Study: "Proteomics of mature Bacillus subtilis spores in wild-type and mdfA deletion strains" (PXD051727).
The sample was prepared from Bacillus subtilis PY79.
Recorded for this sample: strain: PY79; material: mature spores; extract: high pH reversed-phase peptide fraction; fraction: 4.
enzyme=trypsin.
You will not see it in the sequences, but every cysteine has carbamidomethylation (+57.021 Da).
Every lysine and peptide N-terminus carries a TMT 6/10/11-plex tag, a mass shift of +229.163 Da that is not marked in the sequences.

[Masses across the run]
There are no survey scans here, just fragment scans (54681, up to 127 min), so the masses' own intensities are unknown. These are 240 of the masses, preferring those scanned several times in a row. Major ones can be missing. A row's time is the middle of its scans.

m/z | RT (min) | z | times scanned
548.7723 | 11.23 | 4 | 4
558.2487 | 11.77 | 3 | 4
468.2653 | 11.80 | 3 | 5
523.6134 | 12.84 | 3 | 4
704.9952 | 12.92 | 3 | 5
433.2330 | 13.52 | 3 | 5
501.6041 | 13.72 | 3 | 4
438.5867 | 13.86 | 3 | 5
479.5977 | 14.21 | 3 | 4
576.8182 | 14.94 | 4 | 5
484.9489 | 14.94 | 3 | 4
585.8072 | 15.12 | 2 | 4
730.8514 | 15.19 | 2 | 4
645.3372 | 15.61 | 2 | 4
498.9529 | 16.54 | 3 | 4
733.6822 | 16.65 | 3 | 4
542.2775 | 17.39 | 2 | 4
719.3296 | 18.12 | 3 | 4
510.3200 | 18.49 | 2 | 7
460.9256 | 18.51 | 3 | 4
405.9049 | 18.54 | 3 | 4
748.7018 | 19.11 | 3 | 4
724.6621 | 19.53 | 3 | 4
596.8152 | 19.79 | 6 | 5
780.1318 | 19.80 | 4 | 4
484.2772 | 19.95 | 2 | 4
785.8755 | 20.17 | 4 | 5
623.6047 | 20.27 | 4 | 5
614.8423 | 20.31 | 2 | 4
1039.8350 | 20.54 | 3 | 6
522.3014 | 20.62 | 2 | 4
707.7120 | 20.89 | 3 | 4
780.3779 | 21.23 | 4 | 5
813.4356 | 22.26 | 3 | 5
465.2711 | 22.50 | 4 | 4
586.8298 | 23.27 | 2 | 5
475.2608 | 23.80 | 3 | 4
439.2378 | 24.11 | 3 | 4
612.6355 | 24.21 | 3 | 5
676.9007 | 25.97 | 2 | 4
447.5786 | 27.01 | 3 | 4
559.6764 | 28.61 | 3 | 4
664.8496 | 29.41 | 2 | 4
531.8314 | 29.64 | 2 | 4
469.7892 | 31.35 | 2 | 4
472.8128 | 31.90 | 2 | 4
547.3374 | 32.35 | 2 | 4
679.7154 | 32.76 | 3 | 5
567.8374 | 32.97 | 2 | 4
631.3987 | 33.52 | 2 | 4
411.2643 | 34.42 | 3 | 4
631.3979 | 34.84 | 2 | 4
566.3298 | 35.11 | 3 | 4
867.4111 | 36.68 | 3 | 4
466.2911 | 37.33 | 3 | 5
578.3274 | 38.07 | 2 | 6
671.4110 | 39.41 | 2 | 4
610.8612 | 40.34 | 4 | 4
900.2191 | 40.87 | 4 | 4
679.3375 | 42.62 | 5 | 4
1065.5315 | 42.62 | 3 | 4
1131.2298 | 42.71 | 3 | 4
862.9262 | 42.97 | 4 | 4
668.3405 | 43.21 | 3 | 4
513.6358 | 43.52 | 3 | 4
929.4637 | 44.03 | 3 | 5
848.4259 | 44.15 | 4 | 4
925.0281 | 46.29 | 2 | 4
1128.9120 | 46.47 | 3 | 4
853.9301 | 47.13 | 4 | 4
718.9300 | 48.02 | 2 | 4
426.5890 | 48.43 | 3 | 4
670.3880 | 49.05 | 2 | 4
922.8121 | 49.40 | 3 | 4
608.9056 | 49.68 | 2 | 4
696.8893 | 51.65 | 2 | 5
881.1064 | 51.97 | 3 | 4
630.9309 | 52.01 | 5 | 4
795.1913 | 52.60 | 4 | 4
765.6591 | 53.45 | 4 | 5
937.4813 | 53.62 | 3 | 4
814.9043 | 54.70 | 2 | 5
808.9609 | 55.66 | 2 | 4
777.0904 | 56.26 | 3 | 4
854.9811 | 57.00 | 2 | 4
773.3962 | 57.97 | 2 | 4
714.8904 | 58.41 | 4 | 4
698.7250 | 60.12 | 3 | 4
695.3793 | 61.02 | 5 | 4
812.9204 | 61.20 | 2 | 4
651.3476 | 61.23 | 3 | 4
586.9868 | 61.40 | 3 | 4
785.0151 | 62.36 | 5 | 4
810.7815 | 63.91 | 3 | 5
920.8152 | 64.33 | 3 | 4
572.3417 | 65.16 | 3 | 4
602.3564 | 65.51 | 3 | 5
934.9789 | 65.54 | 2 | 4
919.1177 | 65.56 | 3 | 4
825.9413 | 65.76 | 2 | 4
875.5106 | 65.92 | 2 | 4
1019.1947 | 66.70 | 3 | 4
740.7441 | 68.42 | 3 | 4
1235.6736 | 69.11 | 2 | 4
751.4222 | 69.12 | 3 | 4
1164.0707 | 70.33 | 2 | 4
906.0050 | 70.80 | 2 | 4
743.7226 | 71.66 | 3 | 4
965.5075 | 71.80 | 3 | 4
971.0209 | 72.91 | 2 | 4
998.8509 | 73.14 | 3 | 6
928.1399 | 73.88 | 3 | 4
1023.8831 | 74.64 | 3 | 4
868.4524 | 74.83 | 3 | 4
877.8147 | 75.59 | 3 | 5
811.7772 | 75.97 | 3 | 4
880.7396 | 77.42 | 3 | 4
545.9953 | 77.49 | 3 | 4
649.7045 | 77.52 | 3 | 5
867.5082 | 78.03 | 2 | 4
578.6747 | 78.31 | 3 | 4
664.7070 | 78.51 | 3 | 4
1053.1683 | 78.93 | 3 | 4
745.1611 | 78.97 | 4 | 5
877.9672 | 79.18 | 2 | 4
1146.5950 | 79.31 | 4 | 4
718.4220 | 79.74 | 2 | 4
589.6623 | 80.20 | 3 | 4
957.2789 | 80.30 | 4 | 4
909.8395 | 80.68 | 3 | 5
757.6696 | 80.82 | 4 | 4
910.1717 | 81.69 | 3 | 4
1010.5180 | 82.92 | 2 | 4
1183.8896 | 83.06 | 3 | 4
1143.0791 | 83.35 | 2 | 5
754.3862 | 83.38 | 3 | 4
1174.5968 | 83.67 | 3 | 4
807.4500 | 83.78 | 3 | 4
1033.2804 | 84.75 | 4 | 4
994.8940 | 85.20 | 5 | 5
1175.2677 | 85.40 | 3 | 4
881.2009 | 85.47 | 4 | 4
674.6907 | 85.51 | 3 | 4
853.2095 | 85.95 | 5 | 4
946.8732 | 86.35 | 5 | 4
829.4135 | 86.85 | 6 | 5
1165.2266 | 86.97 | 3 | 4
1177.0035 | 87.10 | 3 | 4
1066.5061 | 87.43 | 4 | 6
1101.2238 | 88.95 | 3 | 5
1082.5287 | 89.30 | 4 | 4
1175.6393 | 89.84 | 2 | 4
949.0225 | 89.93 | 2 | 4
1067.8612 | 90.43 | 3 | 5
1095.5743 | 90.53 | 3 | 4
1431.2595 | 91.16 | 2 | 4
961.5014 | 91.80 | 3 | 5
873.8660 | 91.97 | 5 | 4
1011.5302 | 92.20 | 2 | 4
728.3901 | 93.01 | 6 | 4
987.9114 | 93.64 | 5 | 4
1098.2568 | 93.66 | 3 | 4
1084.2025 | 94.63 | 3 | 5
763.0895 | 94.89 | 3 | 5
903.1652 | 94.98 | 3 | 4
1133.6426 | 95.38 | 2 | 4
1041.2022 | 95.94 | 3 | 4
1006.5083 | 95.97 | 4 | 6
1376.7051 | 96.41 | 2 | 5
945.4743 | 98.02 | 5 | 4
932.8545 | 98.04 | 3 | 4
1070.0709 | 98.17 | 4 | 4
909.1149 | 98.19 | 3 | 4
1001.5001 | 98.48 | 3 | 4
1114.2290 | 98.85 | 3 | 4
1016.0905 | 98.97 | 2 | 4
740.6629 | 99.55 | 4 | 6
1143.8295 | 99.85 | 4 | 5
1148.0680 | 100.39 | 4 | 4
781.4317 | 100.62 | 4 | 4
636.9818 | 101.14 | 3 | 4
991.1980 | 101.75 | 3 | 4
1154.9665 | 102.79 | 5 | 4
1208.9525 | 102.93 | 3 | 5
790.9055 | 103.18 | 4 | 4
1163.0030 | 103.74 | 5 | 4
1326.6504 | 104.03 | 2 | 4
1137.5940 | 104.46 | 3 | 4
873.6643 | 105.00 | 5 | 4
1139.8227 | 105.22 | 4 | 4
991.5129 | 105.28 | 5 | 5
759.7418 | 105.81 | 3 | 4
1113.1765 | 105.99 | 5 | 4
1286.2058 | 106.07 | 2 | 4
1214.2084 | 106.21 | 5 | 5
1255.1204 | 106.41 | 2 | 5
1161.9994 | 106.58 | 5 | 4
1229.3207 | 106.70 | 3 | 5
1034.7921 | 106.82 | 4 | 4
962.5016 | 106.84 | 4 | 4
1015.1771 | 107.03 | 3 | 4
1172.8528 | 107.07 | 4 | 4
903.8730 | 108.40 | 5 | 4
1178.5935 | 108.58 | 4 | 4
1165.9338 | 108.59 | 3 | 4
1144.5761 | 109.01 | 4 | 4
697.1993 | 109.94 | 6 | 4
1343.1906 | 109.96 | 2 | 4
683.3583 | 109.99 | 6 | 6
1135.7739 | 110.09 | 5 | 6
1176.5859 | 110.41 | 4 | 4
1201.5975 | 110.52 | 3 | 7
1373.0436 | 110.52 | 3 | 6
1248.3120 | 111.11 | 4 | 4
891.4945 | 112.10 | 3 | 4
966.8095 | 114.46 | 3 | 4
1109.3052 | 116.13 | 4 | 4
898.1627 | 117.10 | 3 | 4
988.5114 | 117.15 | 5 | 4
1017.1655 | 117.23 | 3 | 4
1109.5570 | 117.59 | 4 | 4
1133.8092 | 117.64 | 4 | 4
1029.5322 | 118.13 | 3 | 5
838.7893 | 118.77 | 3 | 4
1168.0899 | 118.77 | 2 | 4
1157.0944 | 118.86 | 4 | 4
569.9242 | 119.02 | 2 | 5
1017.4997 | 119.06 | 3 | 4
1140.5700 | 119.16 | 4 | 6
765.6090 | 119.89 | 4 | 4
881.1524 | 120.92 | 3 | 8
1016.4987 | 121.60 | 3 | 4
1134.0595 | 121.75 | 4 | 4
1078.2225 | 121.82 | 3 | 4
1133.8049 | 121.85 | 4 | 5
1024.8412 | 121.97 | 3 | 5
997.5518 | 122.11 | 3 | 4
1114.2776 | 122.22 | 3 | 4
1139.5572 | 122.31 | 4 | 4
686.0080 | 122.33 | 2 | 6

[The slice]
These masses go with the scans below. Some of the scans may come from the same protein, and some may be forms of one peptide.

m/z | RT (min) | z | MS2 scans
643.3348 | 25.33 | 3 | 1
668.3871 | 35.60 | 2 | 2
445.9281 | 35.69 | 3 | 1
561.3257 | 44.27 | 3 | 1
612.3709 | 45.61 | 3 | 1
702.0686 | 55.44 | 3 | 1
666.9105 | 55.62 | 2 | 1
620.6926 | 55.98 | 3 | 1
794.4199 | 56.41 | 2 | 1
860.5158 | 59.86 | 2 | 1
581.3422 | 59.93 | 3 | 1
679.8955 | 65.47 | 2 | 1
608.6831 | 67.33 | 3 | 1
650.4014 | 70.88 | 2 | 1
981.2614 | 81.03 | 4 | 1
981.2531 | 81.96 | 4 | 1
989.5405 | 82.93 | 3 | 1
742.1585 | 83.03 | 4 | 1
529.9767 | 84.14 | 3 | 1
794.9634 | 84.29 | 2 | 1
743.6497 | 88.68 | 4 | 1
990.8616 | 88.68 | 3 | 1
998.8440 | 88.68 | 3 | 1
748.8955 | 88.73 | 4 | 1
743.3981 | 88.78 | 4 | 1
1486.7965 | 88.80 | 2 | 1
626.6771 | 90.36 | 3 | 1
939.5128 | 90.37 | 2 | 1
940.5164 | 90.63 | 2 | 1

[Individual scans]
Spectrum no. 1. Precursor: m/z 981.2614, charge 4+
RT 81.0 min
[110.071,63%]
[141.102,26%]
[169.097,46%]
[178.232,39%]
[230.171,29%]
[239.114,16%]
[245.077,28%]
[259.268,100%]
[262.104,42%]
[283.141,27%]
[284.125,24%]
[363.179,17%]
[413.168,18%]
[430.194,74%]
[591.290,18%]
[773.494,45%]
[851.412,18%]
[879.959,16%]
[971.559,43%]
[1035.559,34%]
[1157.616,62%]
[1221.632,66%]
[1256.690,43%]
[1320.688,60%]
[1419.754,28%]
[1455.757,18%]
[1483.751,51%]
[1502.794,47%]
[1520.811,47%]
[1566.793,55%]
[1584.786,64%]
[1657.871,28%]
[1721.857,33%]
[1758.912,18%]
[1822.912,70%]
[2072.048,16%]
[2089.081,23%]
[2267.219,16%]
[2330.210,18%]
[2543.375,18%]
Fragment assignments: 262.104 [y2]; 430.194 [y4]; 773.494 [b3]; 1035.559 [b5]; 1221.632 [b7]; 1320.688 [b8]; 1483.751 [b9]; 1584.786 [b10]; 1721.857 [b11]; 1822.912 [b12]; 2543.375 [b19]; 245.077 [y2-NH3]; 413.168 [y4-NH3]; 971.559 [b5-CH4SO]; 1157.616 [b7-CH4SO]; 1256.690 [b8-CH4SO]; 1419.754 [b9-CH4SO]; 1520.811 [b10-CH4SO]; 1566.793 [b10-H2O]; 1657.871 [b11-CH4SO]; 1758.912 [b12-CH4SO]; 2072.048 [b15-H2O]; 2267.219 [b17-CH4SO]; 1455.757 [a9]; 141.102 [int(PA-CO)]; 169.097 [int(PA)]; 239.114 [int(TH)]; 283.141 [int(PAN)]; 363.179 [int(PQH)]; 591.290 [int(PQHID)]; 110.071 [Imm-H]; 230.171 [tag ion]
Leading candidate: KADM(ox)DGEVYTHTPAVIQVLPQHIDM(ox)LVPANE
Est. probability: 90%
Other candidates: none in contention
Protein: Putative lipid kinase BmrU (bmrU, P39074)

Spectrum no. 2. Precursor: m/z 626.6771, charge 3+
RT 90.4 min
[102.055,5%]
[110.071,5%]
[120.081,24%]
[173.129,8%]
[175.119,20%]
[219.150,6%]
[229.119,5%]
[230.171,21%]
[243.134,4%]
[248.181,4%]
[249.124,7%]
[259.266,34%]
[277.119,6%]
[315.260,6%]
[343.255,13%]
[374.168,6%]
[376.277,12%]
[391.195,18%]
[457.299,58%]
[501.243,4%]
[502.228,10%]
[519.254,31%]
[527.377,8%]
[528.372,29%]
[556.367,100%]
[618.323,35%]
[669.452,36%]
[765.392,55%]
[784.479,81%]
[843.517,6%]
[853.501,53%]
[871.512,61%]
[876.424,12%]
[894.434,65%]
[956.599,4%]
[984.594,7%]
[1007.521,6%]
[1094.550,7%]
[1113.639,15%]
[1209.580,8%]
Fragment assignments: 175.119 [y1]; 391.195 [y3]; 519.254 [y4]; 618.323 [y5]; 765.392 [y6]; 894.434 [y7]; 1007.521 [y8]; 1094.550 [y9]; 1209.580 [y10]; 343.255 [b1]; 457.299 [b2]; 556.367 [b3]; 669.452 [b4]; 784.479 [b5]; 871.512 [b6]; 984.594 [b7]; 1113.639 [b8]; 374.168 [y3-NH3]; 501.243 [y4-H2O]; 502.228 [y4-NH3]; 876.424 [y7-H2O]; 853.501 [b6-H2O]; 315.260 [a1]; 528.372 [a3]; 843.517 [a6]; 956.599 [a7]; 229.119 [int(LD)]; 243.134 [int(IE)]; 249.124 [int(EF-CO)]; 277.119 [int(EF)]; 102.055 [Imm-E]; 120.081 [Imm-F]; 230.171 [tag ion]
Leading candidate: LNVLDSIEFVQSER
Est. probability: 99%
Other candidates: none in contention
Protein: Phenylalanine--tRNA ligase beta subunit (pheT, P17922)

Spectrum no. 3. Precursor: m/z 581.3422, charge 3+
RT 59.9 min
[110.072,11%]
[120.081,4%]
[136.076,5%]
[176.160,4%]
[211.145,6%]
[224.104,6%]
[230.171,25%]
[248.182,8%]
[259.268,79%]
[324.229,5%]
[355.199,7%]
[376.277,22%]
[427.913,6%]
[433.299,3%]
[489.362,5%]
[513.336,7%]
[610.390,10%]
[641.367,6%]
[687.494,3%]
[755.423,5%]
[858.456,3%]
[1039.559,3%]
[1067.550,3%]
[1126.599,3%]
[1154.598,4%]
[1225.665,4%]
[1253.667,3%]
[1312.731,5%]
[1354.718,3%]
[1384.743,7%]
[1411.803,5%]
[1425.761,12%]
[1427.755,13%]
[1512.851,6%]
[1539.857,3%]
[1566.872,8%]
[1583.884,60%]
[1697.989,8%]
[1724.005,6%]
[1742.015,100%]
Fragment assignments: 376.277 [y1]; 489.362 [y2]; 1312.731 [y10]; 1411.803 [y11]; 1067.550 [b8]; 1154.598 [b9]; 1253.667 [b10]; 1039.559 [a8]; 1126.599 [a9]; 1225.665 [a10]; 1742.015 [p]; 230.171 [tag ion]
Leading candidate: TVTSGQLESVIK with a sodium ion in place of a proton (+21.982 Da); the site is not settled
Est. probability: 40%
Other candidates: none in contention
Protein: Phenylalanine--tRNA ligase beta subunit (pheT, P17922), if the peptide is right

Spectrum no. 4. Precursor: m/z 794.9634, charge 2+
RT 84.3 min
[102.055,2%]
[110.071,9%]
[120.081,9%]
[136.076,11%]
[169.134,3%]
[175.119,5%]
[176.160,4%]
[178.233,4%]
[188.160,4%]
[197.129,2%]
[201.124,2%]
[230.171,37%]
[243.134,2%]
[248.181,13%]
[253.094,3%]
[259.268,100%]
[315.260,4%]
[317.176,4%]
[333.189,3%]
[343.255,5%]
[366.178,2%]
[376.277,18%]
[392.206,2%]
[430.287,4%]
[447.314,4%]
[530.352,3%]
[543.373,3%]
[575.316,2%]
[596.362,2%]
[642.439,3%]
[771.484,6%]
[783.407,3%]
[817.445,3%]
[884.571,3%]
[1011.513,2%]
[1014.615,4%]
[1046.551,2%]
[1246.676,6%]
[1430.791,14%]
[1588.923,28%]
Fragment assignments: 175.119 [y1]; 333.189 [y3]; 575.316 [y5]; 817.445 [y7]; 343.255 [b1]; 430.287 [b2]; 543.373 [b3]; 642.439 [b4]; 771.484 [b5]; 884.571 [b6]; 315.260 [a1]; 102.055 [Imm-E]; 230.171 [tag ion]
Leading candidate: LSLVELELETGR via the M+1 peak
Est. probability: 90%
Other candidates: none in contention
Protein: Uncharacterized RNA pseudouridine synthase YhcT (yhcT, P54604)

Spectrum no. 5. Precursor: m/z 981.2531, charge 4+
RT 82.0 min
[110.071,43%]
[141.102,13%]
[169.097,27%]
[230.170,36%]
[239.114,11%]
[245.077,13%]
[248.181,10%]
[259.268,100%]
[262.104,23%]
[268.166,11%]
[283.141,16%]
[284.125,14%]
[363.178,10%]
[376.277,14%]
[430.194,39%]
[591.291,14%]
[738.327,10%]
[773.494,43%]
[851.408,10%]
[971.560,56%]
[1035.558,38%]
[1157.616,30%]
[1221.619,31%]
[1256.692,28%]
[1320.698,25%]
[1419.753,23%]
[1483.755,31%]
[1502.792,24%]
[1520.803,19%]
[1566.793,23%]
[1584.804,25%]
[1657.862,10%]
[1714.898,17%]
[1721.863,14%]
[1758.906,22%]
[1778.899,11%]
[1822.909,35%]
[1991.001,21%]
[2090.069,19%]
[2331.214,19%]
The same precursor as scan 1. Shared peaks include that scan's b7, b8, b9, b10, b11, b12, y2 and y4.
Fragment assignments: 262.104 [y2]; 430.194 [y4]; 773.494 [b3]; 1035.558 [b5]; 1221.619 [b7]; 1320.698 [b8]; 1483.755 [b9]; 1584.804 [b10]; 1721.863 [b11]; 1822.909 [b12]; 1991.001 [b14]; 2090.069 [b15]; 2331.214 [b17]; 245.077 [y2-NH3]; 971.560 [b5-CH4SO]; 1256.692 [b8-CH4SO]; 1419.753 [b9-CH4SO]; 1520.803 [b10-CH4SO]; 1566.793 [b10-H2O]; 1657.862 [b11-CH4SO]; 1758.906 [b12-CH4SO]; 141.102 [int(PA-CO)]; 169.097 [int(PA)]; 239.114 [int(TH)]; 268.166 [int(PAV)]; 283.141 [int(PAN)]; 363.178 [int(PQH)]; 591.291 [int(PQHID)]; 738.327 [int(PQHIDM(ox))]; 110.071 [Imm-H]; 230.170 [tag ion]
Leading candidate: KADM(ox)DGEVYTHTPAVIQVLPQHIDM(ox)LVPANE
Est. probability: 90%
Other candidates: none in contention
Protein: Putative lipid kinase BmrU (bmrU, P39074)

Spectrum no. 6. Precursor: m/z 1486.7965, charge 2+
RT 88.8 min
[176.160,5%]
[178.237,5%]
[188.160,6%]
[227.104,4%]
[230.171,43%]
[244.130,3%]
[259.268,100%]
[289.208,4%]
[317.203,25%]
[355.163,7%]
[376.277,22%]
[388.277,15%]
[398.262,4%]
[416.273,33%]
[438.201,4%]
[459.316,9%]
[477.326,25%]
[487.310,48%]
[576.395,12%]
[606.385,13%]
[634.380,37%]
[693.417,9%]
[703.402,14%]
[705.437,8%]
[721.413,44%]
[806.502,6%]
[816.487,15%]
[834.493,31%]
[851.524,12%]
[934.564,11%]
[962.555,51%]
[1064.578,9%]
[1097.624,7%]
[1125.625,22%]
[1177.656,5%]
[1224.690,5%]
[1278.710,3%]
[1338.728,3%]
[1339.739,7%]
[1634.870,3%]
Fragment assignments: 376.277 [y1]; 477.326 [y2]; 576.395 [y3]; 705.437 [y4]; 1064.578 [y7]; 1177.656 [y8]; 1278.710 [y9]; 317.203 [b1]; 416.273 [b2]; 487.310 [b3]; 634.380 [b4]; 721.413 [b5]; 834.493 [b6]; 962.555 [b7]; 1125.625 [b8]; 1224.690 [b9]; 1338.728 [b10]; 398.262 [b2-H2O]; 703.402 [b5-H2O]; 816.487 [b6-H2O]; 289.208 [a1]; 388.277 [a2]; 459.316 [a3]; 606.385 [a4]; 693.417 [a5]; 806.502 [a6]; 934.564 [a7]; 1097.624 [a8]; 227.104 [int(PE)]; 355.163 [int(PEQ)]; 230.171 [tag ion]; 1339.739 [b10 13C]
Leading candidate: SVAFSLQYVNPEQTLTEEEVTK via the M+2 peak
Est. probability: 98%
Other candidates: none in contention
Protein: Phenylalanine--tRNA ligase beta subunit (pheT, P17922)

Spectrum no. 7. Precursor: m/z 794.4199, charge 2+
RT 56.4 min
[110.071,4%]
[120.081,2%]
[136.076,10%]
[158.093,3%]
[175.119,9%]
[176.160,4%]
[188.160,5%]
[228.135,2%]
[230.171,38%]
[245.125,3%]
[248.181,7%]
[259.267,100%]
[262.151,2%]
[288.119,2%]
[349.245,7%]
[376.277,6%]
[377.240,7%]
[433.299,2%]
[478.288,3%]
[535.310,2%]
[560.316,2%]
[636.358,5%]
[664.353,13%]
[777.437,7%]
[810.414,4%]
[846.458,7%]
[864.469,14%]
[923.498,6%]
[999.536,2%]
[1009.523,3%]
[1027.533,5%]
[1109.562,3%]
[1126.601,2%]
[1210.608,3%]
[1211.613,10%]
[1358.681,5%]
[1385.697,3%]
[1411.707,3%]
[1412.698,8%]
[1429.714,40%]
Fragment assignments: 175.119 [y1]; 262.151 [y2]; 560.316 [y5]; 810.414 [y7]; 923.498 [y8]; 1109.562 [y10]; 1210.608 [y11]; 377.240 [b1]; 478.288 [b2]; 535.310 [b3]; 664.353 [b4]; 777.437 [b5]; 864.469 [b6]; 1027.533 [b7]; 1126.601 [b8]; 158.093 [y1-NH3]; 245.125 [y2-NH3]; 846.458 [b6-H2O]; 1009.523 [b7-H2O]; 349.245 [a1]; 636.358 [a4]; 999.536 [a7]; 288.119 [int(TGE)]; 120.081 [Imm-F]; 136.076 [Imm-Y]; 230.171 [tag ion]; 1211.613 [y11 13C]
Leading candidate: FTGELSYVQASR via the M+1 peak
Est. probability: 99%
Other candidates: none in contention
Protein: Putative lipid kinase BmrU (bmrU, P39074)

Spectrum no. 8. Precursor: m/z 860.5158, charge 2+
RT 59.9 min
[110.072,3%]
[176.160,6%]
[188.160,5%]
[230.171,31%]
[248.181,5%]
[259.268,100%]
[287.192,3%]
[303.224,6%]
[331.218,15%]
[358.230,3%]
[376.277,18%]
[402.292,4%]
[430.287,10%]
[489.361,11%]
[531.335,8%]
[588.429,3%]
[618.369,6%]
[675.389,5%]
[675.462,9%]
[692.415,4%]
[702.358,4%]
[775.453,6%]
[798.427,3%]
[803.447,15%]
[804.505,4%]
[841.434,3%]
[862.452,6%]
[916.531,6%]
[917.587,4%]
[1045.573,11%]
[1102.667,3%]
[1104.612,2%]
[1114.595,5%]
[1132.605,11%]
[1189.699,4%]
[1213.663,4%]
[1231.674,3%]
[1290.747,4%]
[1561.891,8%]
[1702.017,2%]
Fragment assignments: 376.277 [y1]; 489.361 [y2]; 588.429 [y3]; 675.462 [y4]; 804.505 [y5]; 917.587 [y6]; 1102.667 [y8]; 1189.699 [y9]; 1290.747 [y10]; 331.218 [b1]; 430.287 [b2]; 531.335 [b3]; 618.369 [b4]; 675.389 [b5]; 803.447 [b6]; 916.531 [b7]; 1045.573 [b8]; 1132.605 [b9]; 1231.674 [b10]; 1114.595 [b9-H2O]; 1213.663 [b10-H2O]; 303.224 [a1]; 402.292 [a2]; 775.453 [a6]; 1104.612 [a9]; 230.171 [tag ion]
Leading candidate: TVTSGQLESVIK
Est. probability: 99%
Other candidates: none in contention
Protein: Phenylalanine--tRNA ligase beta subunit (pheT, P17922)

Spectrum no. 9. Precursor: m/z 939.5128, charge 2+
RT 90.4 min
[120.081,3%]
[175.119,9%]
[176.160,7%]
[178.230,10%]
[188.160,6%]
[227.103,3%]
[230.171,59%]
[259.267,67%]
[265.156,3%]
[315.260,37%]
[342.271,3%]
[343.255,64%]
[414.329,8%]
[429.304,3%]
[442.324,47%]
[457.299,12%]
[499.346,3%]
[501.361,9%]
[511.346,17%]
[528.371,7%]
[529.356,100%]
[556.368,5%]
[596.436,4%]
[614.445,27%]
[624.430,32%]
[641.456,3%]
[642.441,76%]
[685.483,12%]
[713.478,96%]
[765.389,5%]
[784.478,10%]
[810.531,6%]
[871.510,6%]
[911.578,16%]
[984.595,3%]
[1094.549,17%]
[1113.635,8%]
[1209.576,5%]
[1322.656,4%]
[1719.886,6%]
The same neutral mass as scan 2, in a different charge state and at about the same time. The peaks in common include that scan's b5, b6, b7, b8, y1, y6, y9 and y10.
Fragment assignments: 175.119 [y1]; 765.389 [y6]; 1094.549 [y9]; 1209.576 [y10]; 1322.656 [y11]; 343.255 [b1]; 457.299 [b2]; 556.368 [b3]; 784.478 [b5]; 871.510 [b6]; 984.595 [b7]; 1113.635 [b8]; 315.260 [a1]; 429.304 [a2]; 528.371 [a3]; 120.081 [Imm-F]; 230.171 [tag ion]
Leading candidate: LNVLDSIEFVQSER
Est. probability: 99%
Other candidates: none in contention
Protein: Phenylalanine--tRNA ligase beta subunit (pheT, P17922)

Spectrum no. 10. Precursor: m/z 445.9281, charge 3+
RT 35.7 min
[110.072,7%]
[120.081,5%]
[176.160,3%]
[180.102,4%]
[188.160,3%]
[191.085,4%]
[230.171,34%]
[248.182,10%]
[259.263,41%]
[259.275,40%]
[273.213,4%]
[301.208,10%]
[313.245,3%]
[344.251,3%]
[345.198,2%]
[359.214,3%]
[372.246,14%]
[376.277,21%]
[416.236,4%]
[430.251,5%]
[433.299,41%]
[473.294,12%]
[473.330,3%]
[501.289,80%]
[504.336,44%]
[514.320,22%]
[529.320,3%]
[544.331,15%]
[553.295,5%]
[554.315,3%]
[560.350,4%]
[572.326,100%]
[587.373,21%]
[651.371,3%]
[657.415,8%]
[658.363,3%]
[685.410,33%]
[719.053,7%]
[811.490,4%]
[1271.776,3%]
Fragment assignments: 376.277 [y1]; 433.299 [y2]; 504.336 [y3]; 651.371 [y4]; 301.208 [b1]; 372.246 [b2]; 501.289 [b3]; 572.326 [b4]; 685.410 [b5]; 587.373 [y4-CH4SO]; 554.315 [b4-H2O]; 273.213 [a1]; 344.251 [a2]; 473.294 [a3]; 544.331 [a4]; 657.415 [a5]; 230.171 [tag ion]
Leading candidate: AAEALM(ox)AGK
Est. probability: 98%
Other candidates: none in contention
Protein: Putative lipid kinase BmrU (bmrU, P39074)

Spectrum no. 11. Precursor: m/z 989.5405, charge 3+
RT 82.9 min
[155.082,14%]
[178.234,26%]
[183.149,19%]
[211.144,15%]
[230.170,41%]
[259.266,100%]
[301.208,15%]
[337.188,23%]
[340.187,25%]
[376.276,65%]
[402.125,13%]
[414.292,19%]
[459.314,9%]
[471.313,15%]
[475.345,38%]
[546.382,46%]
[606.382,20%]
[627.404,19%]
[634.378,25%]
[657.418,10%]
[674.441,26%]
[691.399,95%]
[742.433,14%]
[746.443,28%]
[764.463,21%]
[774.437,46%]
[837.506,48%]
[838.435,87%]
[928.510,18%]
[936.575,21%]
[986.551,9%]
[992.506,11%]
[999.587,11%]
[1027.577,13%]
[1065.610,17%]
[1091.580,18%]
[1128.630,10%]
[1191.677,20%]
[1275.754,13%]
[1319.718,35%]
Fragment assignments: 376.276 [y1]; 627.404 [b4]; 764.463 [b5]; 1319.718 [b10]; 459.314 [y2-CH4SO]; 742.433 [y5-CH4SO]; 986.551 [y7-CH4SO]; 746.443 [b5-H2O]; 230.170 [tag ion]
Leading candidate: VQAVHPITDELIVAEAPFPADM(ox)K via the M+1 peak
Est. probability: 40%
Other candidates: none in contention
Protein: Uncharacterized RNA pseudouridine synthase YhcT (yhcT, P54604), if the peptide is right

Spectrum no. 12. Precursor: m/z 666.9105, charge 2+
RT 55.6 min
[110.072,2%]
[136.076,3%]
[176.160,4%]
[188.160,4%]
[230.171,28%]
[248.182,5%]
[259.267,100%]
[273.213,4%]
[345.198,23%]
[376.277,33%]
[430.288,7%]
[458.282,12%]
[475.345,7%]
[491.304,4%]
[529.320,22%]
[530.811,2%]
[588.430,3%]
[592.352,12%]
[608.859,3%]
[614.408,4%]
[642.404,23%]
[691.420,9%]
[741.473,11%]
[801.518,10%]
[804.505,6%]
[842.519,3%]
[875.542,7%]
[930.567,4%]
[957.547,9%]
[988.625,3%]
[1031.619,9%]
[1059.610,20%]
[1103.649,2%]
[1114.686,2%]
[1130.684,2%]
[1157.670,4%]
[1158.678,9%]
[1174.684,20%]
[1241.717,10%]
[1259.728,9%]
Fragment assignments: 376.277 [y1]; 491.304 [y2]; 592.352 [y3]; 691.420 [y4]; 804.505 [y5]; 875.542 [y6]; 988.625 [y7]; 345.198 [b1]; 458.282 [b2]; 529.320 [b3]; 642.404 [b4]; 741.473 [b5]; 842.519 [b6]; 957.547 [b7]; 430.288 [a2]; 614.408 [a4]; 230.171 [tag ion]
Leading candidate: DIALVTDK
Est. probability: 99%
Other candidates: none in contention
Protein: Phenylalanine--tRNA ligase beta subunit (pheT, P17922)

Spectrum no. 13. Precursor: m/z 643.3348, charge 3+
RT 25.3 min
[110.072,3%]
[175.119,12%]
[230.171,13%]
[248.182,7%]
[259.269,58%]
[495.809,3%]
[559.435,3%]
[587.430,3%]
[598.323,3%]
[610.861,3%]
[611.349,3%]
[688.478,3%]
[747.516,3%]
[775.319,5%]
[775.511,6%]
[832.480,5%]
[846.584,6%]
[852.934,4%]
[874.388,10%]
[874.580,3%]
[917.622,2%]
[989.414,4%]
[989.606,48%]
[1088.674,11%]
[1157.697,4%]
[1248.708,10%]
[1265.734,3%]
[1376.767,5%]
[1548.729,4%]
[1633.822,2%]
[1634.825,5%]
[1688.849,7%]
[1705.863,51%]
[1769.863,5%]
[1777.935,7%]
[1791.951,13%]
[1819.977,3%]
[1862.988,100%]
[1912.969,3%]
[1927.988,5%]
Fragment assignments: 175.119 [y1]; 587.430 [b1]; 688.478 [b2]; 775.511 [b3]; 874.580 [b4]; 989.606 [b5]; 1088.674 [b6]; 1248.708 [b7]; 1376.767 [b8]; 775.319 [y6-CH4SO]; 874.388 [y7-CH4SO]; 989.414 [y8-CH4SO]; 559.435 [a1]; 747.516 [a3]; 846.584 [a4]; 230.171 [tag ion]
Leading candidate: KTSVDVCQM(ox)NDR via the M+1 peak
Est. probability: 99%
Other candidates: none in contention
Protein: Putative lipid kinase BmrU (bmrU, P39074)

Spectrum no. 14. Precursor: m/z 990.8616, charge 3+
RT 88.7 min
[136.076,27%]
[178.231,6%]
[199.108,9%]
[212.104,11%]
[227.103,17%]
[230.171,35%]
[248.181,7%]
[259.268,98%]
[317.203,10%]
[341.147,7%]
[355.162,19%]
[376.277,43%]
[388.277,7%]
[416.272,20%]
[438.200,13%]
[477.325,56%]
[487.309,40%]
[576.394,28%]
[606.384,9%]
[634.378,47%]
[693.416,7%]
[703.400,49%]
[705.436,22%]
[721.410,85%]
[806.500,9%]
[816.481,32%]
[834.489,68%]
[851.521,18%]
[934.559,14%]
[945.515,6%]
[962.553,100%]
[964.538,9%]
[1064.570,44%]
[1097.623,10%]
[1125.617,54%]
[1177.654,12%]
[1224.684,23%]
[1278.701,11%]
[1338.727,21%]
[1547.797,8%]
Fragment assignments: 376.277 [y1]; 477.325 [y2]; 576.394 [y3]; 705.436 [y4]; 1064.570 [y7]; 1177.654 [y8]; 1278.701 [y9]; 317.203 [b1]; 416.272 [b2]; 487.309 [b3]; 634.378 [b4]; 721.410 [b5]; 834.489 [b6]; 962.553 [b7]; 1125.617 [b8]; 1224.684 [b9]; 1338.727 [b10]; 703.400 [b5-H2O]; 816.481 [b6-H2O]; 1547.797 [b12-NH3]; 388.277 [a2]; 606.384 [a4]; 693.416 [a5]; 806.500 [a6]; 934.559 [a7]; 1097.623 [a8]; 199.108 [int(PE-CO)]; 212.104 [int(NP)]; 227.103 [int(PE)]; 341.147 [int(NPE)]; 355.162 [int(PEQ)]; 136.076 [Imm-Y]; 230.171 [tag ion]
Leading candidate: SVAFSLQYVNPEQTLTEEEVTK
Est. probability: 99%
Other candidates: none in contention
Protein: Phenylalanine--tRNA ligase beta subunit (pheT, P17922)

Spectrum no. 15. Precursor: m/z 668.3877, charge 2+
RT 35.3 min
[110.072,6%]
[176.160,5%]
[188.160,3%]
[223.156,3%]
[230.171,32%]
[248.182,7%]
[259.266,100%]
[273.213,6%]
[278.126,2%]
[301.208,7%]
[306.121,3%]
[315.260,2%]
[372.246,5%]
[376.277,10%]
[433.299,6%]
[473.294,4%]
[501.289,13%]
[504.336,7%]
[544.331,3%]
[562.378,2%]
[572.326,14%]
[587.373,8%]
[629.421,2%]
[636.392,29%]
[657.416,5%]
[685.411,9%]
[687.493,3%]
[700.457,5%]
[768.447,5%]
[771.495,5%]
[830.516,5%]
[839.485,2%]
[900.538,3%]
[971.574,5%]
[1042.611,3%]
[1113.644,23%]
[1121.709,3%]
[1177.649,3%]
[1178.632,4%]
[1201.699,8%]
Same neutral mass as scan 10, at another charge and at about the same time. Recurring here: that scan's b1, b2, b3, b4, b5, y1, y2 and y3.
Fragment assignments: 376.277 [y1]; 433.299 [y2]; 504.336 [y3]; 301.208 [b1]; 372.246 [b2]; 501.289 [b3]; 572.326 [b4]; 685.411 [b5]; 587.373 [y4-CH4SO]; 700.457 [y5-CH4SO]; 771.495 [y6-CH4SO]; 900.538 [y7-CH4SO]; 971.574 [y8-CH4SO]; 768.447 [b6-CH4SO]; 839.485 [b7-CH4SO]; 273.213 [a1]; 473.294 [a3]; 544.331 [a4]; 657.416 [a5]; 636.392 [p-CH4SO²⁺]; 230.171 [tag ion]
Leading candidate: AAEALM(ox)AGK
Est. probability: 98%
Other candidates: none in contention
Protein: Putative lipid kinase BmrU (bmrU, P39074)

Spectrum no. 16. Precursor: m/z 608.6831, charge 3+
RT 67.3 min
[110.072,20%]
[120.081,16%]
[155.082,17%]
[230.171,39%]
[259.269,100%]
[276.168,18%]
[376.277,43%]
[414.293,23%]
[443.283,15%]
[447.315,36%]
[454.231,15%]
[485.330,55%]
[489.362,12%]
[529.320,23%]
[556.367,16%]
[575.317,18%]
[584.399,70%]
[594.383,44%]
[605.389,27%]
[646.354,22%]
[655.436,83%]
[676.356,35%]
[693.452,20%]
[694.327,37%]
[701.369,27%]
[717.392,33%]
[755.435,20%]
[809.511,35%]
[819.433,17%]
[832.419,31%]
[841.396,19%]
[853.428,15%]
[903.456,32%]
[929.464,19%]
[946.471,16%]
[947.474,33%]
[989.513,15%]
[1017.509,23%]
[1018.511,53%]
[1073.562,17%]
Fragment assignments: 376.277 [y1]; 447.315 [y2]; 594.383 [y3]; 693.452 [y4]; 701.369 [b4]; 946.471 [b7]; 1017.509 [b8]; 989.513 [a8]; 120.081 [Imm-F]; 230.171 [tag ion]; 947.474 [b7 13C]; 1018.511 [b8 13C]
Leading candidate: LDQDTSGAIVFAK via the M+1 peak
Est. probability: 99%
Other candidates: none in contention
Protein: Uncharacterized RNA pseudouridine synthase YhcT (yhcT, P54604)

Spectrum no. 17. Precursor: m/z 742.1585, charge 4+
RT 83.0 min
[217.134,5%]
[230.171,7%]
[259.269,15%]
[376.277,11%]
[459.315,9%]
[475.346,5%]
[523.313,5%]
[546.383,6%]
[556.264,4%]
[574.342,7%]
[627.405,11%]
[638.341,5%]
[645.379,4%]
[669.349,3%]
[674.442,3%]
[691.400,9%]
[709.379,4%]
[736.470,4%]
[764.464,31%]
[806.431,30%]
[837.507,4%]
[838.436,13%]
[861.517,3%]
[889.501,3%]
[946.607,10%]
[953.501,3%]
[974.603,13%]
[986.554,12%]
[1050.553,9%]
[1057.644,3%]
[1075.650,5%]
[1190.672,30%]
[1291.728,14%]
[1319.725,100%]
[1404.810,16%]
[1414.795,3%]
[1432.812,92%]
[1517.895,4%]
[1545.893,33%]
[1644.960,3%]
Fragment assignments: 376.277 [y1]; 523.313 [y2]; 638.341 [y3]; 709.379 [y4]; 806.431 [y5]; 953.501 [y6]; 1050.553 [y7]; 627.405 [b4]; 764.464 [b5]; 861.517 [b6]; 974.603 [b7]; 1075.650 [b8]; 1190.672 [b9]; 1319.725 [b10]; 1432.812 [b11]; 1545.893 [b12]; 1644.960 [b13]; 459.315 [y2-CH4SO]; 574.342 [y3-CH4SO]; 645.379 [y4-CH4SO]; 889.501 [y6-CH4SO]; 986.554 [y7-CH4SO]; 1057.644 [b8-H2O]; 1414.795 [b11-H2O]; 736.470 [a5]; 946.607 [a7]; 1291.728 [a10]; 1404.810 [a11]; 1517.895 [a12]; 556.264 [int(PITDE)]; 669.349 [int(PITDEL)]; 230.171 [tag ion]
Leading candidate: VQAVHPITDELIVAEAPFPADM(ox)K
Est. probability: 99%
Other candidates: none in contention
Protein: Uncharacterized RNA pseudouridine synthase YhcT (yhcT, P54604)

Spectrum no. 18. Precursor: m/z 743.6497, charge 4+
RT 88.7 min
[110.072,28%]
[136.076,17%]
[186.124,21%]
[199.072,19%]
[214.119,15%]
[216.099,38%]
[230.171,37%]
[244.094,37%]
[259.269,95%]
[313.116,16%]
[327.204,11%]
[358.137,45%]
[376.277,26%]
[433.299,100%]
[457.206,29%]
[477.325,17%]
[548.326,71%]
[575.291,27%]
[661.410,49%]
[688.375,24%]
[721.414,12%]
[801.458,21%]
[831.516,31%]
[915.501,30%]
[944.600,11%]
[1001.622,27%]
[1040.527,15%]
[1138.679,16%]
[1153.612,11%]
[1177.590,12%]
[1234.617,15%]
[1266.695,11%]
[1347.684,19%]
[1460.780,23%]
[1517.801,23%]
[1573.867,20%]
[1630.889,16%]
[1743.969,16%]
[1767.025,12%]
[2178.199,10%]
Fragment assignments: 376.277 [y1]; 477.325 [y2]; 721.414 [b5]; 1517.801 [y11-H2O]; 136.076 [Imm-Y]; 230.171 [tag ion]
Leading candidate: SVAFSLQYVNPEQTLTEEEVTK via the M+1 peak
Est. probability: 55%
Other candidates: none in contention
Protein: Phenylalanine--tRNA ligase beta subunit (pheT, P17922), if the peptide is right

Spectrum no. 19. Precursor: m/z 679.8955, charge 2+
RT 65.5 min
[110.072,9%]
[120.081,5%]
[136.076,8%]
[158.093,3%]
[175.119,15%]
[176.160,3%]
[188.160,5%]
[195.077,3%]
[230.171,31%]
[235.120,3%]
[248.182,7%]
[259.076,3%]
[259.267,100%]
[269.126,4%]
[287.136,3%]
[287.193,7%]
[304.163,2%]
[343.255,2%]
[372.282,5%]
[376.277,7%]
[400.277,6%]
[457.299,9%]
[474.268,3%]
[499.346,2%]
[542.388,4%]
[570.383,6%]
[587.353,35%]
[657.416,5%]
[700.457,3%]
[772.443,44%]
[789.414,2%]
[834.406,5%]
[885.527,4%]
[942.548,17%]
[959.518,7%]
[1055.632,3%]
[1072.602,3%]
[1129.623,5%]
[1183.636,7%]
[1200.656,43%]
Fragment assignments: 175.119 [y1]; 304.163 [y2]; 474.268 [y4]; 587.353 [y5]; 789.414 [y7]; 959.518 [y9]; 1072.602 [y10]; 287.193 [b1]; 400.277 [b2]; 457.299 [b3]; 570.383 [b4]; 657.416 [b5]; 772.443 [b6]; 885.527 [b7]; 942.548 [b8]; 1055.632 [b9]; 158.093 [y1-NH3]; 287.136 [y2-NH3]; 372.282 [a2]; 542.388 [a4]; 230.171 [tag ion]
Leading candidate: GLGLSDIGLER
Est. probability: 99%
Other candidates: none in contention
Protein: Uncharacterized ABC transporter ATP-binding protein YfmM (yfmM, O34512)

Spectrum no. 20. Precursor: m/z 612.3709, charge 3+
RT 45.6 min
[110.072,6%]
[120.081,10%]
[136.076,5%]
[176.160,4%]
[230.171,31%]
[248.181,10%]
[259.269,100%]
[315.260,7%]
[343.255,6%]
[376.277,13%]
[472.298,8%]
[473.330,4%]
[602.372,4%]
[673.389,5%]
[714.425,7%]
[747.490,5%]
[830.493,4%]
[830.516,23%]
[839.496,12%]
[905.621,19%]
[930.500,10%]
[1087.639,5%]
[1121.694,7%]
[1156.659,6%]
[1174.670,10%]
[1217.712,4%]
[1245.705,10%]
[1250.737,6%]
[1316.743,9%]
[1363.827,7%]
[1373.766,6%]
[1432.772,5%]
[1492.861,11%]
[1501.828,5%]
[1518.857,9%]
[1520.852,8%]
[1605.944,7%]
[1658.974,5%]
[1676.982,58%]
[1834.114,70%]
Fragment assignments: 376.277 [y1]; 905.621 [y4]; 1121.694 [y6]; 1250.737 [y7]; 1363.827 [y8]; 1492.861 [y9]; 343.255 [b1]; 472.298 [b2]; 714.425 [b4]; 930.500 [b6]; 315.260 [a1]; 230.171 [tag ion]
Leading candidate: IEIETDTAKK
Est. probability: 90%
Other candidates: none in contention
Protein: Putative lipid kinase BmrU (bmrU, P39074)

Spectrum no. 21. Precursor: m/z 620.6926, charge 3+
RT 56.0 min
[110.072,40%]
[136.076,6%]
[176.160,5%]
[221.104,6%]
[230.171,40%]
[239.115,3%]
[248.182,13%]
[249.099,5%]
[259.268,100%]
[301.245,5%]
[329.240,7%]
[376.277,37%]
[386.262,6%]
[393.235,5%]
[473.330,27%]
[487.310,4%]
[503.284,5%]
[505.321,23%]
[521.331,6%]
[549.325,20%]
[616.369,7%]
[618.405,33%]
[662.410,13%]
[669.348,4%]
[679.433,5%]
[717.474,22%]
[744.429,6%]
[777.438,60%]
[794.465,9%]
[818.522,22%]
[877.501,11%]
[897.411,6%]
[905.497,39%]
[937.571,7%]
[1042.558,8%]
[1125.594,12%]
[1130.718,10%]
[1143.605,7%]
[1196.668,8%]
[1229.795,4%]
Fragment assignments: 376.277 [y1]; 505.321 [y2]; 618.405 [y3]; 717.474 [y4]; 818.522 [y5]; 329.240 [b1]; 386.262 [b2]; 549.325 [b3]; 662.410 [b4]; 777.438 [b5]; 905.497 [b6]; 1042.558 [b7]; 1143.605 [b8]; 487.310 [y2-H2O]; 937.571 [y6-H2O]; 1125.594 [b8-H2O]; 301.245 [a1]; 521.331 [a3]; 877.501 [a6]; 221.104 [int(HT-H2O)]; 239.115 [int(HT)]; 110.072 [Imm-H]; 136.076 [Imm-Y]; 230.171 [tag ion]
Leading candidate: VGYLDQHTVLEK
Est. probability: 99%
Other candidates: none in contention
Protein: Uncharacterized ABC transporter ATP-binding protein YfmM (yfmM, O34512)

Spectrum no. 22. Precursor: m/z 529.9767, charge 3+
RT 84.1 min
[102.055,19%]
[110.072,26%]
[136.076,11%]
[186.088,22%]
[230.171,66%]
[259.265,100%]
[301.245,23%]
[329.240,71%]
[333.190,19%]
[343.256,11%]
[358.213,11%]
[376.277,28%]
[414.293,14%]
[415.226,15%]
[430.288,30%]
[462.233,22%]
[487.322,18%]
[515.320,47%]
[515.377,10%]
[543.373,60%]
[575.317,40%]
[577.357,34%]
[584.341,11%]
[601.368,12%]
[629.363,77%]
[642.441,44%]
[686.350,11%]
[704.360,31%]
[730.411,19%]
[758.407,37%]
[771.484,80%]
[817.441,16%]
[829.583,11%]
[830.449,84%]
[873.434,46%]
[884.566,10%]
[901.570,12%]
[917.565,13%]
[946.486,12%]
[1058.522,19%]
Fragment assignments: 333.190 [y3]; 462.233 [y4]; 575.317 [y5]; 704.360 [y6]; 817.441 [y7]; 946.486 [y8]; 343.256 [b1]; 430.288 [b2]; 543.373 [b3]; 642.441 [b4]; 771.484 [b5]; 884.566 [b6]; 686.350 [y6-H2O]; 515.377 [a3]; 102.055 [Imm-E]; 230.171 [tag ion]
Leading candidate: LSLVELELETGR
Est. probability: 99%
Other candidates: none in contention
Protein: Uncharacterized RNA pseudouridine synthase YhcT (yhcT, P54604)

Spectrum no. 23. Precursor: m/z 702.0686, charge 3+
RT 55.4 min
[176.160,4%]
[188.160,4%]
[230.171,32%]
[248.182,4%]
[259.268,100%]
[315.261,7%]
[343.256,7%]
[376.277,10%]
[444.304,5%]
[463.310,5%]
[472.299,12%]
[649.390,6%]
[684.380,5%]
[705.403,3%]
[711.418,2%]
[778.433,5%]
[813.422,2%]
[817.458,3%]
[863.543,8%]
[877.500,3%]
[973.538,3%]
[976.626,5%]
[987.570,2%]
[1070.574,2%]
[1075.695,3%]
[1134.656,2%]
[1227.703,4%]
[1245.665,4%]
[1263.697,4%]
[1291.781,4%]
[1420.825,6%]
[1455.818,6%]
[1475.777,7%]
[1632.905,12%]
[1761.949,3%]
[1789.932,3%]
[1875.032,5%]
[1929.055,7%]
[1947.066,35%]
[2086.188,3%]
Fragment assignments: 376.277 [y1]; 463.310 [y2]; 649.390 [y3]; 778.433 [y4]; 877.500 [y5]; 1291.781 [y7]; 1420.825 [y8]; 1632.905 [y10]; 1761.949 [y11]; 343.256 [b1]; 472.299 [b2]; 684.380 [b4]; 813.422 [b5]; 1227.703 [b7]; 1455.818 [b9]; 315.261 [a1]; 444.304 [a2]; 230.171 [tag ion]
Leading candidate: LEPDEGKVEWSK
Est. probability: 99%
Other candidates: none in contention
Protein: Uncharacterized ABC transporter ATP-binding protein YfmM (yfmM, O34512)

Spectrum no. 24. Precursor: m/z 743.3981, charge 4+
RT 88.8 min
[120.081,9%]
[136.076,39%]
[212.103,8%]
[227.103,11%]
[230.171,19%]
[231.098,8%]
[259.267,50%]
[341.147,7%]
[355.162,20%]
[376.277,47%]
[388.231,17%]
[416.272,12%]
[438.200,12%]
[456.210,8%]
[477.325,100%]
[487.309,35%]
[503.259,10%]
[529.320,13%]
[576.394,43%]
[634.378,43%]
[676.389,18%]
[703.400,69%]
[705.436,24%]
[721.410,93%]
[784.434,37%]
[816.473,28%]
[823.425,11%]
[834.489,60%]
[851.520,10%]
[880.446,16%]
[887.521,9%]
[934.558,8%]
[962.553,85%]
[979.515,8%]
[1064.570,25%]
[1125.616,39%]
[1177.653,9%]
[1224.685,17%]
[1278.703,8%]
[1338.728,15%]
The same neutral mass as scan 14, at another charge and at about the same time. The peaks in common include scan 14's b10, y1, y2, y3, y4, y7, y8 and y9.
Fragment assignments: 376.277 [y1]; 477.325 [y2]; 576.394 [y3]; 705.436 [y4]; 1064.570 [y7]; 1177.653 [y8]; 1278.703 [y9]; 416.272 [b2]; 487.309 [b3]; 634.378 [b4]; 721.410 [b5]; 834.489 [b6]; 962.553 [b7]; 1125.616 [b8]; 1224.685 [b9]; 1338.728 [b10]; 703.400 [b5-H2O]; 934.558 [a7]; 212.103 [int(NP)]; 227.103 [int(PE)]; 231.098 [int(TE)]; 341.147 [int(NPE)]; 355.162 [int(PEQ)]; 456.210 [int(PEQT)]; 120.081 [Imm-F]; 136.076 [Imm-Y]; 230.171 [tag ion]
Leading candidate: SVAFSLQYVNPEQTLTEEEVTK
Est. probability: 99%
Other candidates: none in contention
Protein: Phenylalanine--tRNA ligase beta subunit (pheT, P17922)

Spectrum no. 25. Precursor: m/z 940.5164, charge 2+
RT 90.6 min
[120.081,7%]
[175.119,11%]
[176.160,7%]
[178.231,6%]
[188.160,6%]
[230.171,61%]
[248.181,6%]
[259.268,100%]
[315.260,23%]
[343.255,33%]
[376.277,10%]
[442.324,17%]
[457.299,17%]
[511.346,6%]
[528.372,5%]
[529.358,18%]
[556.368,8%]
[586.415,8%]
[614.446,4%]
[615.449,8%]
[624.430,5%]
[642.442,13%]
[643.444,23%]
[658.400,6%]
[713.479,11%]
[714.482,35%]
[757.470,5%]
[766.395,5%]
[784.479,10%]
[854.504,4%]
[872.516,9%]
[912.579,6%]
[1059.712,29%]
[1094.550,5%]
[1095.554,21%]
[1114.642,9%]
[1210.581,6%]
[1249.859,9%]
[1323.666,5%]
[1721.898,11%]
Fragment assignments: 175.119 [y1]; 1094.550 [y9]; 343.255 [b1]; 457.299 [b2]; 556.368 [b3]; 784.479 [b5]; 315.260 [a1]; 528.372 [a3]; 120.081 [Imm-F]; 230.171 [tag ion]; 1095.554 [y9 13C]
Leading candidate: LNVLDSIEFVQSER via the M+2 peak
Est. probability: 80%
Other candidates: none in contention
Protein: Phenylalanine--tRNA ligase beta subunit (pheT, P17922), if the peptide is right

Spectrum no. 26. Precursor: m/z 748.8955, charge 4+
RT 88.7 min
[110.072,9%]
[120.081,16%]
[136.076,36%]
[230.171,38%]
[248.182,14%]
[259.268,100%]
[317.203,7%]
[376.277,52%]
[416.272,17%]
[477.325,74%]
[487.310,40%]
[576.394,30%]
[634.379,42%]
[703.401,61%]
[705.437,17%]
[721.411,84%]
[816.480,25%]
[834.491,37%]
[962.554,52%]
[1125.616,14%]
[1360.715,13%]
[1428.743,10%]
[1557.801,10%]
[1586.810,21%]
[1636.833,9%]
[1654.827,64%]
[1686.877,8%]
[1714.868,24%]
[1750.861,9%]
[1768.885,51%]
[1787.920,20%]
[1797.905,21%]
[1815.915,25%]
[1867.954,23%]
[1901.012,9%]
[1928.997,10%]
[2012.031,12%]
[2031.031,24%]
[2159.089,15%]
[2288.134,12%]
Against scan 24, this peptide measures about 21.99 Da heavier. Recurring here: that scan's b5, b6, b7, b8, y1, y2, y3 and y4.
Fragment assignments: 376.277 [y1]; 477.325 [y2]; 576.394 [y3]; 705.437 [y4]; 1557.801 [y11]; 1654.827 [y12]; 1768.885 [y13]; 1867.954 [y14]; 2031.031 [y15]; 317.203 [b1]; 416.272 [b2]; 487.310 [b3]; 634.379 [b4]; 721.411 [b5]; 834.491 [b6]; 962.554 [b7]; 1125.616 [b8]; 1586.810 [b12]; 1714.868 [b13]; 1815.915 [b14]; 1928.997 [b15]; 2159.089 [b17]; 2288.134 [b18]; 1636.833 [y12-H2O]; 1750.861 [y13-H2O]; 703.401 [b5-H2O]; 816.480 [b6-H2O]; 1797.905 [b14-H2O]; 2012.031 [b16-H2O]; 1686.877 [a13]; 1787.920 [a14]; 1901.012 [a15]; 120.081 [Imm-F]; 136.076 [Imm-Y]; 230.171 [tag ion]
Leading candidate: SVAFSLQYVNPEQTLTEEEVTK with a sodium ion in place of a proton (+21.982 Da) (unlocalised)
Est. probability: 90%
Other candidates: none in contention
Protein: Phenylalanine--tRNA ligase beta subunit (pheT, P17922)

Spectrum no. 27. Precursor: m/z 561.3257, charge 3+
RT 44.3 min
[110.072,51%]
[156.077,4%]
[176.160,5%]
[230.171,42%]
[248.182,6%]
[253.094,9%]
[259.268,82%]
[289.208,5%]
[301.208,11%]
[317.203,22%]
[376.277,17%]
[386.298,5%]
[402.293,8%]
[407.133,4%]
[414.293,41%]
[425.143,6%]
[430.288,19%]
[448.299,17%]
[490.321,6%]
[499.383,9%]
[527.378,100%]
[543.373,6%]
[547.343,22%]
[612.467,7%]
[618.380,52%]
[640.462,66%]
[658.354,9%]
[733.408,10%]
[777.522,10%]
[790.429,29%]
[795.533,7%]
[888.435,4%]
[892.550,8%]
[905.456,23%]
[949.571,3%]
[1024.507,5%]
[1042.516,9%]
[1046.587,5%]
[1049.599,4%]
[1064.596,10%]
Fragment assignments: 376.277 [y1]; 490.321 [y2]; 547.343 [y3]; 618.380 [y4]; 733.408 [y5]; 790.429 [y6]; 905.456 [y7]; 1042.516 [y8]; 301.208 [b1]; 414.293 [b2]; 527.378 [b3]; 640.462 [b4]; 777.522 [b5]; 892.550 [b6]; 949.571 [b7]; 1064.596 [b8]; 888.435 [y7-NH3]; 1046.587 [b8-H2O]; 386.298 [a2]; 499.383 [a3]; 612.467 [a4]; 253.094 [int(HN(deam))]; 425.143 [int(HN(deam)GN(deam))]; 110.072 [Imm-H]; 230.171 [tag ion]
Leading candidate: ALLIHN(deam)GN(deam)AGNK
Est. probability: 99%
Other candidates: none in contention
Protein: Putative lipid kinase BmrU (bmrU, P39074)

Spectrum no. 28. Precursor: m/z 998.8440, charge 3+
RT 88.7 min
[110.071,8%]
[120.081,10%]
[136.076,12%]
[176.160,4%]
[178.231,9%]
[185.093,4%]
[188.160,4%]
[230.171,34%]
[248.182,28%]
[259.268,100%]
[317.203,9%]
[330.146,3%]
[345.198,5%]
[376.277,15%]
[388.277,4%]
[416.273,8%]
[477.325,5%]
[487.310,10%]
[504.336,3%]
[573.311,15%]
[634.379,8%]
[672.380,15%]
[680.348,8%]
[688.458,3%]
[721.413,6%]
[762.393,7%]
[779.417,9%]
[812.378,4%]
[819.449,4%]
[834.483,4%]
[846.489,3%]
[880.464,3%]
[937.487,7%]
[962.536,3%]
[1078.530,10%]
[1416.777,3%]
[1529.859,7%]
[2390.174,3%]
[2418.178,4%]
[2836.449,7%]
Fragment assignments: 376.277 [y1]; 477.325 [y2]; 317.203 [b1]; 416.273 [b2]; 487.310 [b3]; 634.379 [b4]; 721.413 [b5]; 388.277 [a2]; 120.081 [Imm-F]; 136.076 [Imm-Y]; 230.171 [tag ion]
Leading candidate: SVAFSLQYVNPEQTLTEEEVTK + an aluminium ion in place of three protons (+23.958 Da) (site open)
Est. probability: 40%
Other candidates: none in contention
Protein: Phenylalanine--tRNA ligase beta subunit (pheT, P17922), if the peptide is right

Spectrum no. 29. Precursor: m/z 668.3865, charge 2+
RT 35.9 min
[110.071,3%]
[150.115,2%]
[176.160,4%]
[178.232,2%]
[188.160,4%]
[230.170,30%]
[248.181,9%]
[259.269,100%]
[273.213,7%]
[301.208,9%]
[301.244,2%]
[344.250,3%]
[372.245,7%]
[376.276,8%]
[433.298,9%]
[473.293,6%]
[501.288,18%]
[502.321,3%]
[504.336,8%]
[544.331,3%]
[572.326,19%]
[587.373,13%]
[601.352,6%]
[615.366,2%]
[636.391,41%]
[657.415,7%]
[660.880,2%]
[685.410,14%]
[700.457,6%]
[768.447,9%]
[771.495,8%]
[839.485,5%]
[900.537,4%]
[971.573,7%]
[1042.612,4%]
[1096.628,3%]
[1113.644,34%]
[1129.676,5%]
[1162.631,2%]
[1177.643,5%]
Same precursor as scan 15. Shared peaks include scan 15's b1, b2, b3, b4, b5, y1, y2 and y3.
Fragment assignments: 376.276 [y1]; 433.298 [y2]; 504.336 [y3]; 301.208 [b1]; 372.245 [b2]; 501.288 [b3]; 572.326 [b4]; 685.410 [b5]; 587.373 [y4-CH4SO]; 700.457 [y5-CH4SO]; 771.495 [y6-CH4SO]; 900.537 [y7-CH4SO]; 971.573 [y8-CH4SO]; 768.447 [b6-CH4SO]; 839.485 [b7-CH4SO]; 273.213 [a1]; 344.250 [a2]; 473.293 [a3]; 544.331 [a4]; 657.415 [a5]; 636.391 [p-CH4SO²⁺]; 230.170 [tag ion]
Leading candidate: AAEALM(ox)AGK
Est. probability: 80%
Other candidates: AAEALMSGK, 15%
Different peptides fit this precursor.
Protein: Putative lipid kinase BmrU (bmrU, P39074), if the peptide is right

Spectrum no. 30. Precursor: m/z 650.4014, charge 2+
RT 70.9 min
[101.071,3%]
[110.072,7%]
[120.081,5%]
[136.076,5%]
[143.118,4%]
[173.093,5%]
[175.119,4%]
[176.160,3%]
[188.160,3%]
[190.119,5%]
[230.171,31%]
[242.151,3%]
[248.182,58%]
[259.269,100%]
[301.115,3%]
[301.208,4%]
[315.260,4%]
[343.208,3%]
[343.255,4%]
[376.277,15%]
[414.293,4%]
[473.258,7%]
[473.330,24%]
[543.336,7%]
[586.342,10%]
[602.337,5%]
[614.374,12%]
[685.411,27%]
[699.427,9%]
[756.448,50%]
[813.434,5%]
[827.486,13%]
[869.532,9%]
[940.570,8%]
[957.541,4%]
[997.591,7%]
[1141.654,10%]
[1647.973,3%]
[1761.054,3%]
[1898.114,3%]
Fragment assignments: 175.119 [y1]; 957.541 [y9]; 343.255 [b1]; 315.260 [a1]; 230.171 [tag ion]
Leading candidate: IIAGLGELER
Est. probability: 45%
Other candidates: none in contention
Protein: N-formyl-4-amino-5-aminomethyl-2-methylpyrimidine deformylase (ylmB, O31724), if the peptide is right
Likely interfering peptide: NEILQLM(ox)M(ox)IEPK (3+, m/z 650.37): 376.277 [y1]; 473.258 [b2]; 473.330 [y2]; 586.342 [b3]; 699.427 [b4]; 827.486 [b5]; 940.570 [b6]

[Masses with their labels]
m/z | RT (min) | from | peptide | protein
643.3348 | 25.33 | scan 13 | KTSVDVCQM(ox)NDR via the M+1 peak | bmrU
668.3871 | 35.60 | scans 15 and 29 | AAEALM(ox)AGK | bmrU
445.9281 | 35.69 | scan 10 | AAEALM(ox)AGK | bmrU
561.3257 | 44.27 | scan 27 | ALLIHN(deam)GN(deam)AGNK | bmrU
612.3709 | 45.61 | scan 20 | IEIETDTAKK | bmrU
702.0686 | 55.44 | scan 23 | LEPDEGKVEWSK | yfmM
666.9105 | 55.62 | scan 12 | DIALVTDK | pheT
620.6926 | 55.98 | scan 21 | VGYLDQHTVLEK | yfmM
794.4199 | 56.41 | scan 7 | FTGELSYVQASR via the M+1 peak | bmrU
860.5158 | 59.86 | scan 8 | TVTSGQLESVIK | pheT
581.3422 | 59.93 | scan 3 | TVTSGQLESVIK plus a sodium ion in place of a proton (+21.982 Da), site not determined (only a guess) | pheT, if the peptide is right
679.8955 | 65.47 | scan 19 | GLGLSDIGLER | yfmM
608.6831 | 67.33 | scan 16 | LDQDTSGAIVFAK via the M+1 peak | yhcT
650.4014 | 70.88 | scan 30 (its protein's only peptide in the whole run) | IIAGLGELER (only a guess) | ylmB, if the peptide is right (rests on one peptide)
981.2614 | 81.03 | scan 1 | KADM(ox)DGEVYTHTPAVIQVLPQHIDM(ox)LVPANE | bmrU
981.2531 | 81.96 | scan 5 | KADM(ox)DGEVYTHTPAVIQVLPQHIDM(ox)LVPANE | bmrU
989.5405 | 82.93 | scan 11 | VQAVHPITDELIVAEAPFPADM(ox)K via the M+1 peak (only a guess) | yhcT, if the peptide is right
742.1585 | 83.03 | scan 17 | VQAVHPITDELIVAEAPFPADM(ox)K | yhcT
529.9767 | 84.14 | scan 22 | LSLVELELETGR | yhcT
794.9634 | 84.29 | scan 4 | LSLVELELETGR via the M+1 peak | yhcT
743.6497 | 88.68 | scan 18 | SVAFSLQYVNPEQTLTEEEVTK via the M+1 peak (uncertain) | pheT, if the peptide is right
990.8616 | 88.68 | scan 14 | SVAFSLQYVNPEQTLTEEEVTK | pheT
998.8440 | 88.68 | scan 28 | SVAFSLQYVNPEQTLTEEEVTK and an aluminium ion in place of three protons (+23.958 Da), position not fixed by the fragments (only a guess) | pheT, if the peptide is right
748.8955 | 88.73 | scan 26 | SVAFSLQYVNPEQTLTEEEVTK and a sodium ion in place of a proton (+21.982 Da), position not fixed by the fragments | pheT
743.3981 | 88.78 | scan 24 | SVAFSLQYVNPEQTLTEEEVTK | pheT
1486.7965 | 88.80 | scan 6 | SVAFSLQYVNPEQTLTEEEVTK via the M+2 peak | pheT
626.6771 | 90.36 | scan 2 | LNVLDSIEFVQSER | pheT
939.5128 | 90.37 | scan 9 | LNVLDSIEFVQSER | pheT
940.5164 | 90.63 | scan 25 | LNVLDSIEFVQSER via the M+2 peak (uncertain) | pheT, if the peptide is right

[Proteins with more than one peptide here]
- Scans 1, 5, 7, 10, 13, 15, 20 and 27: 6 peptides of Putative lipid kinase BmrU (bmrU, P39074). These scans cover residues 6-17, 111-131 and 246-297 of its 297 residues. Scan 29 may belong here too.
- Scans 2, 6, 8, 9, 12, 14, 24 and 26: 4 peptides of Phenylalanine--tRNA ligase beta subunit (pheT, P17922). These scans cover residues 636-649, 718-737 and 764-785 of its 804 residues. Scans 3, 18, 25 and 28 may belong here too.
- Scans 4, 16, 17 and 22: 3 peptides of Uncharacterized RNA pseudouridine synthase YhcT (yhcT, P54604). These scans cover residues 137-149, 223-234 and 272-294 of its 302 residues. Scan 11 may belong here too.
- Scans 19, 21 and 23: 3 peptides of Uncharacterized ABC transporter ATP-binding protein YfmM (yfmM, O34512). These scans cover residues 53-64, 68-79 and 148-158 of its 518 residues.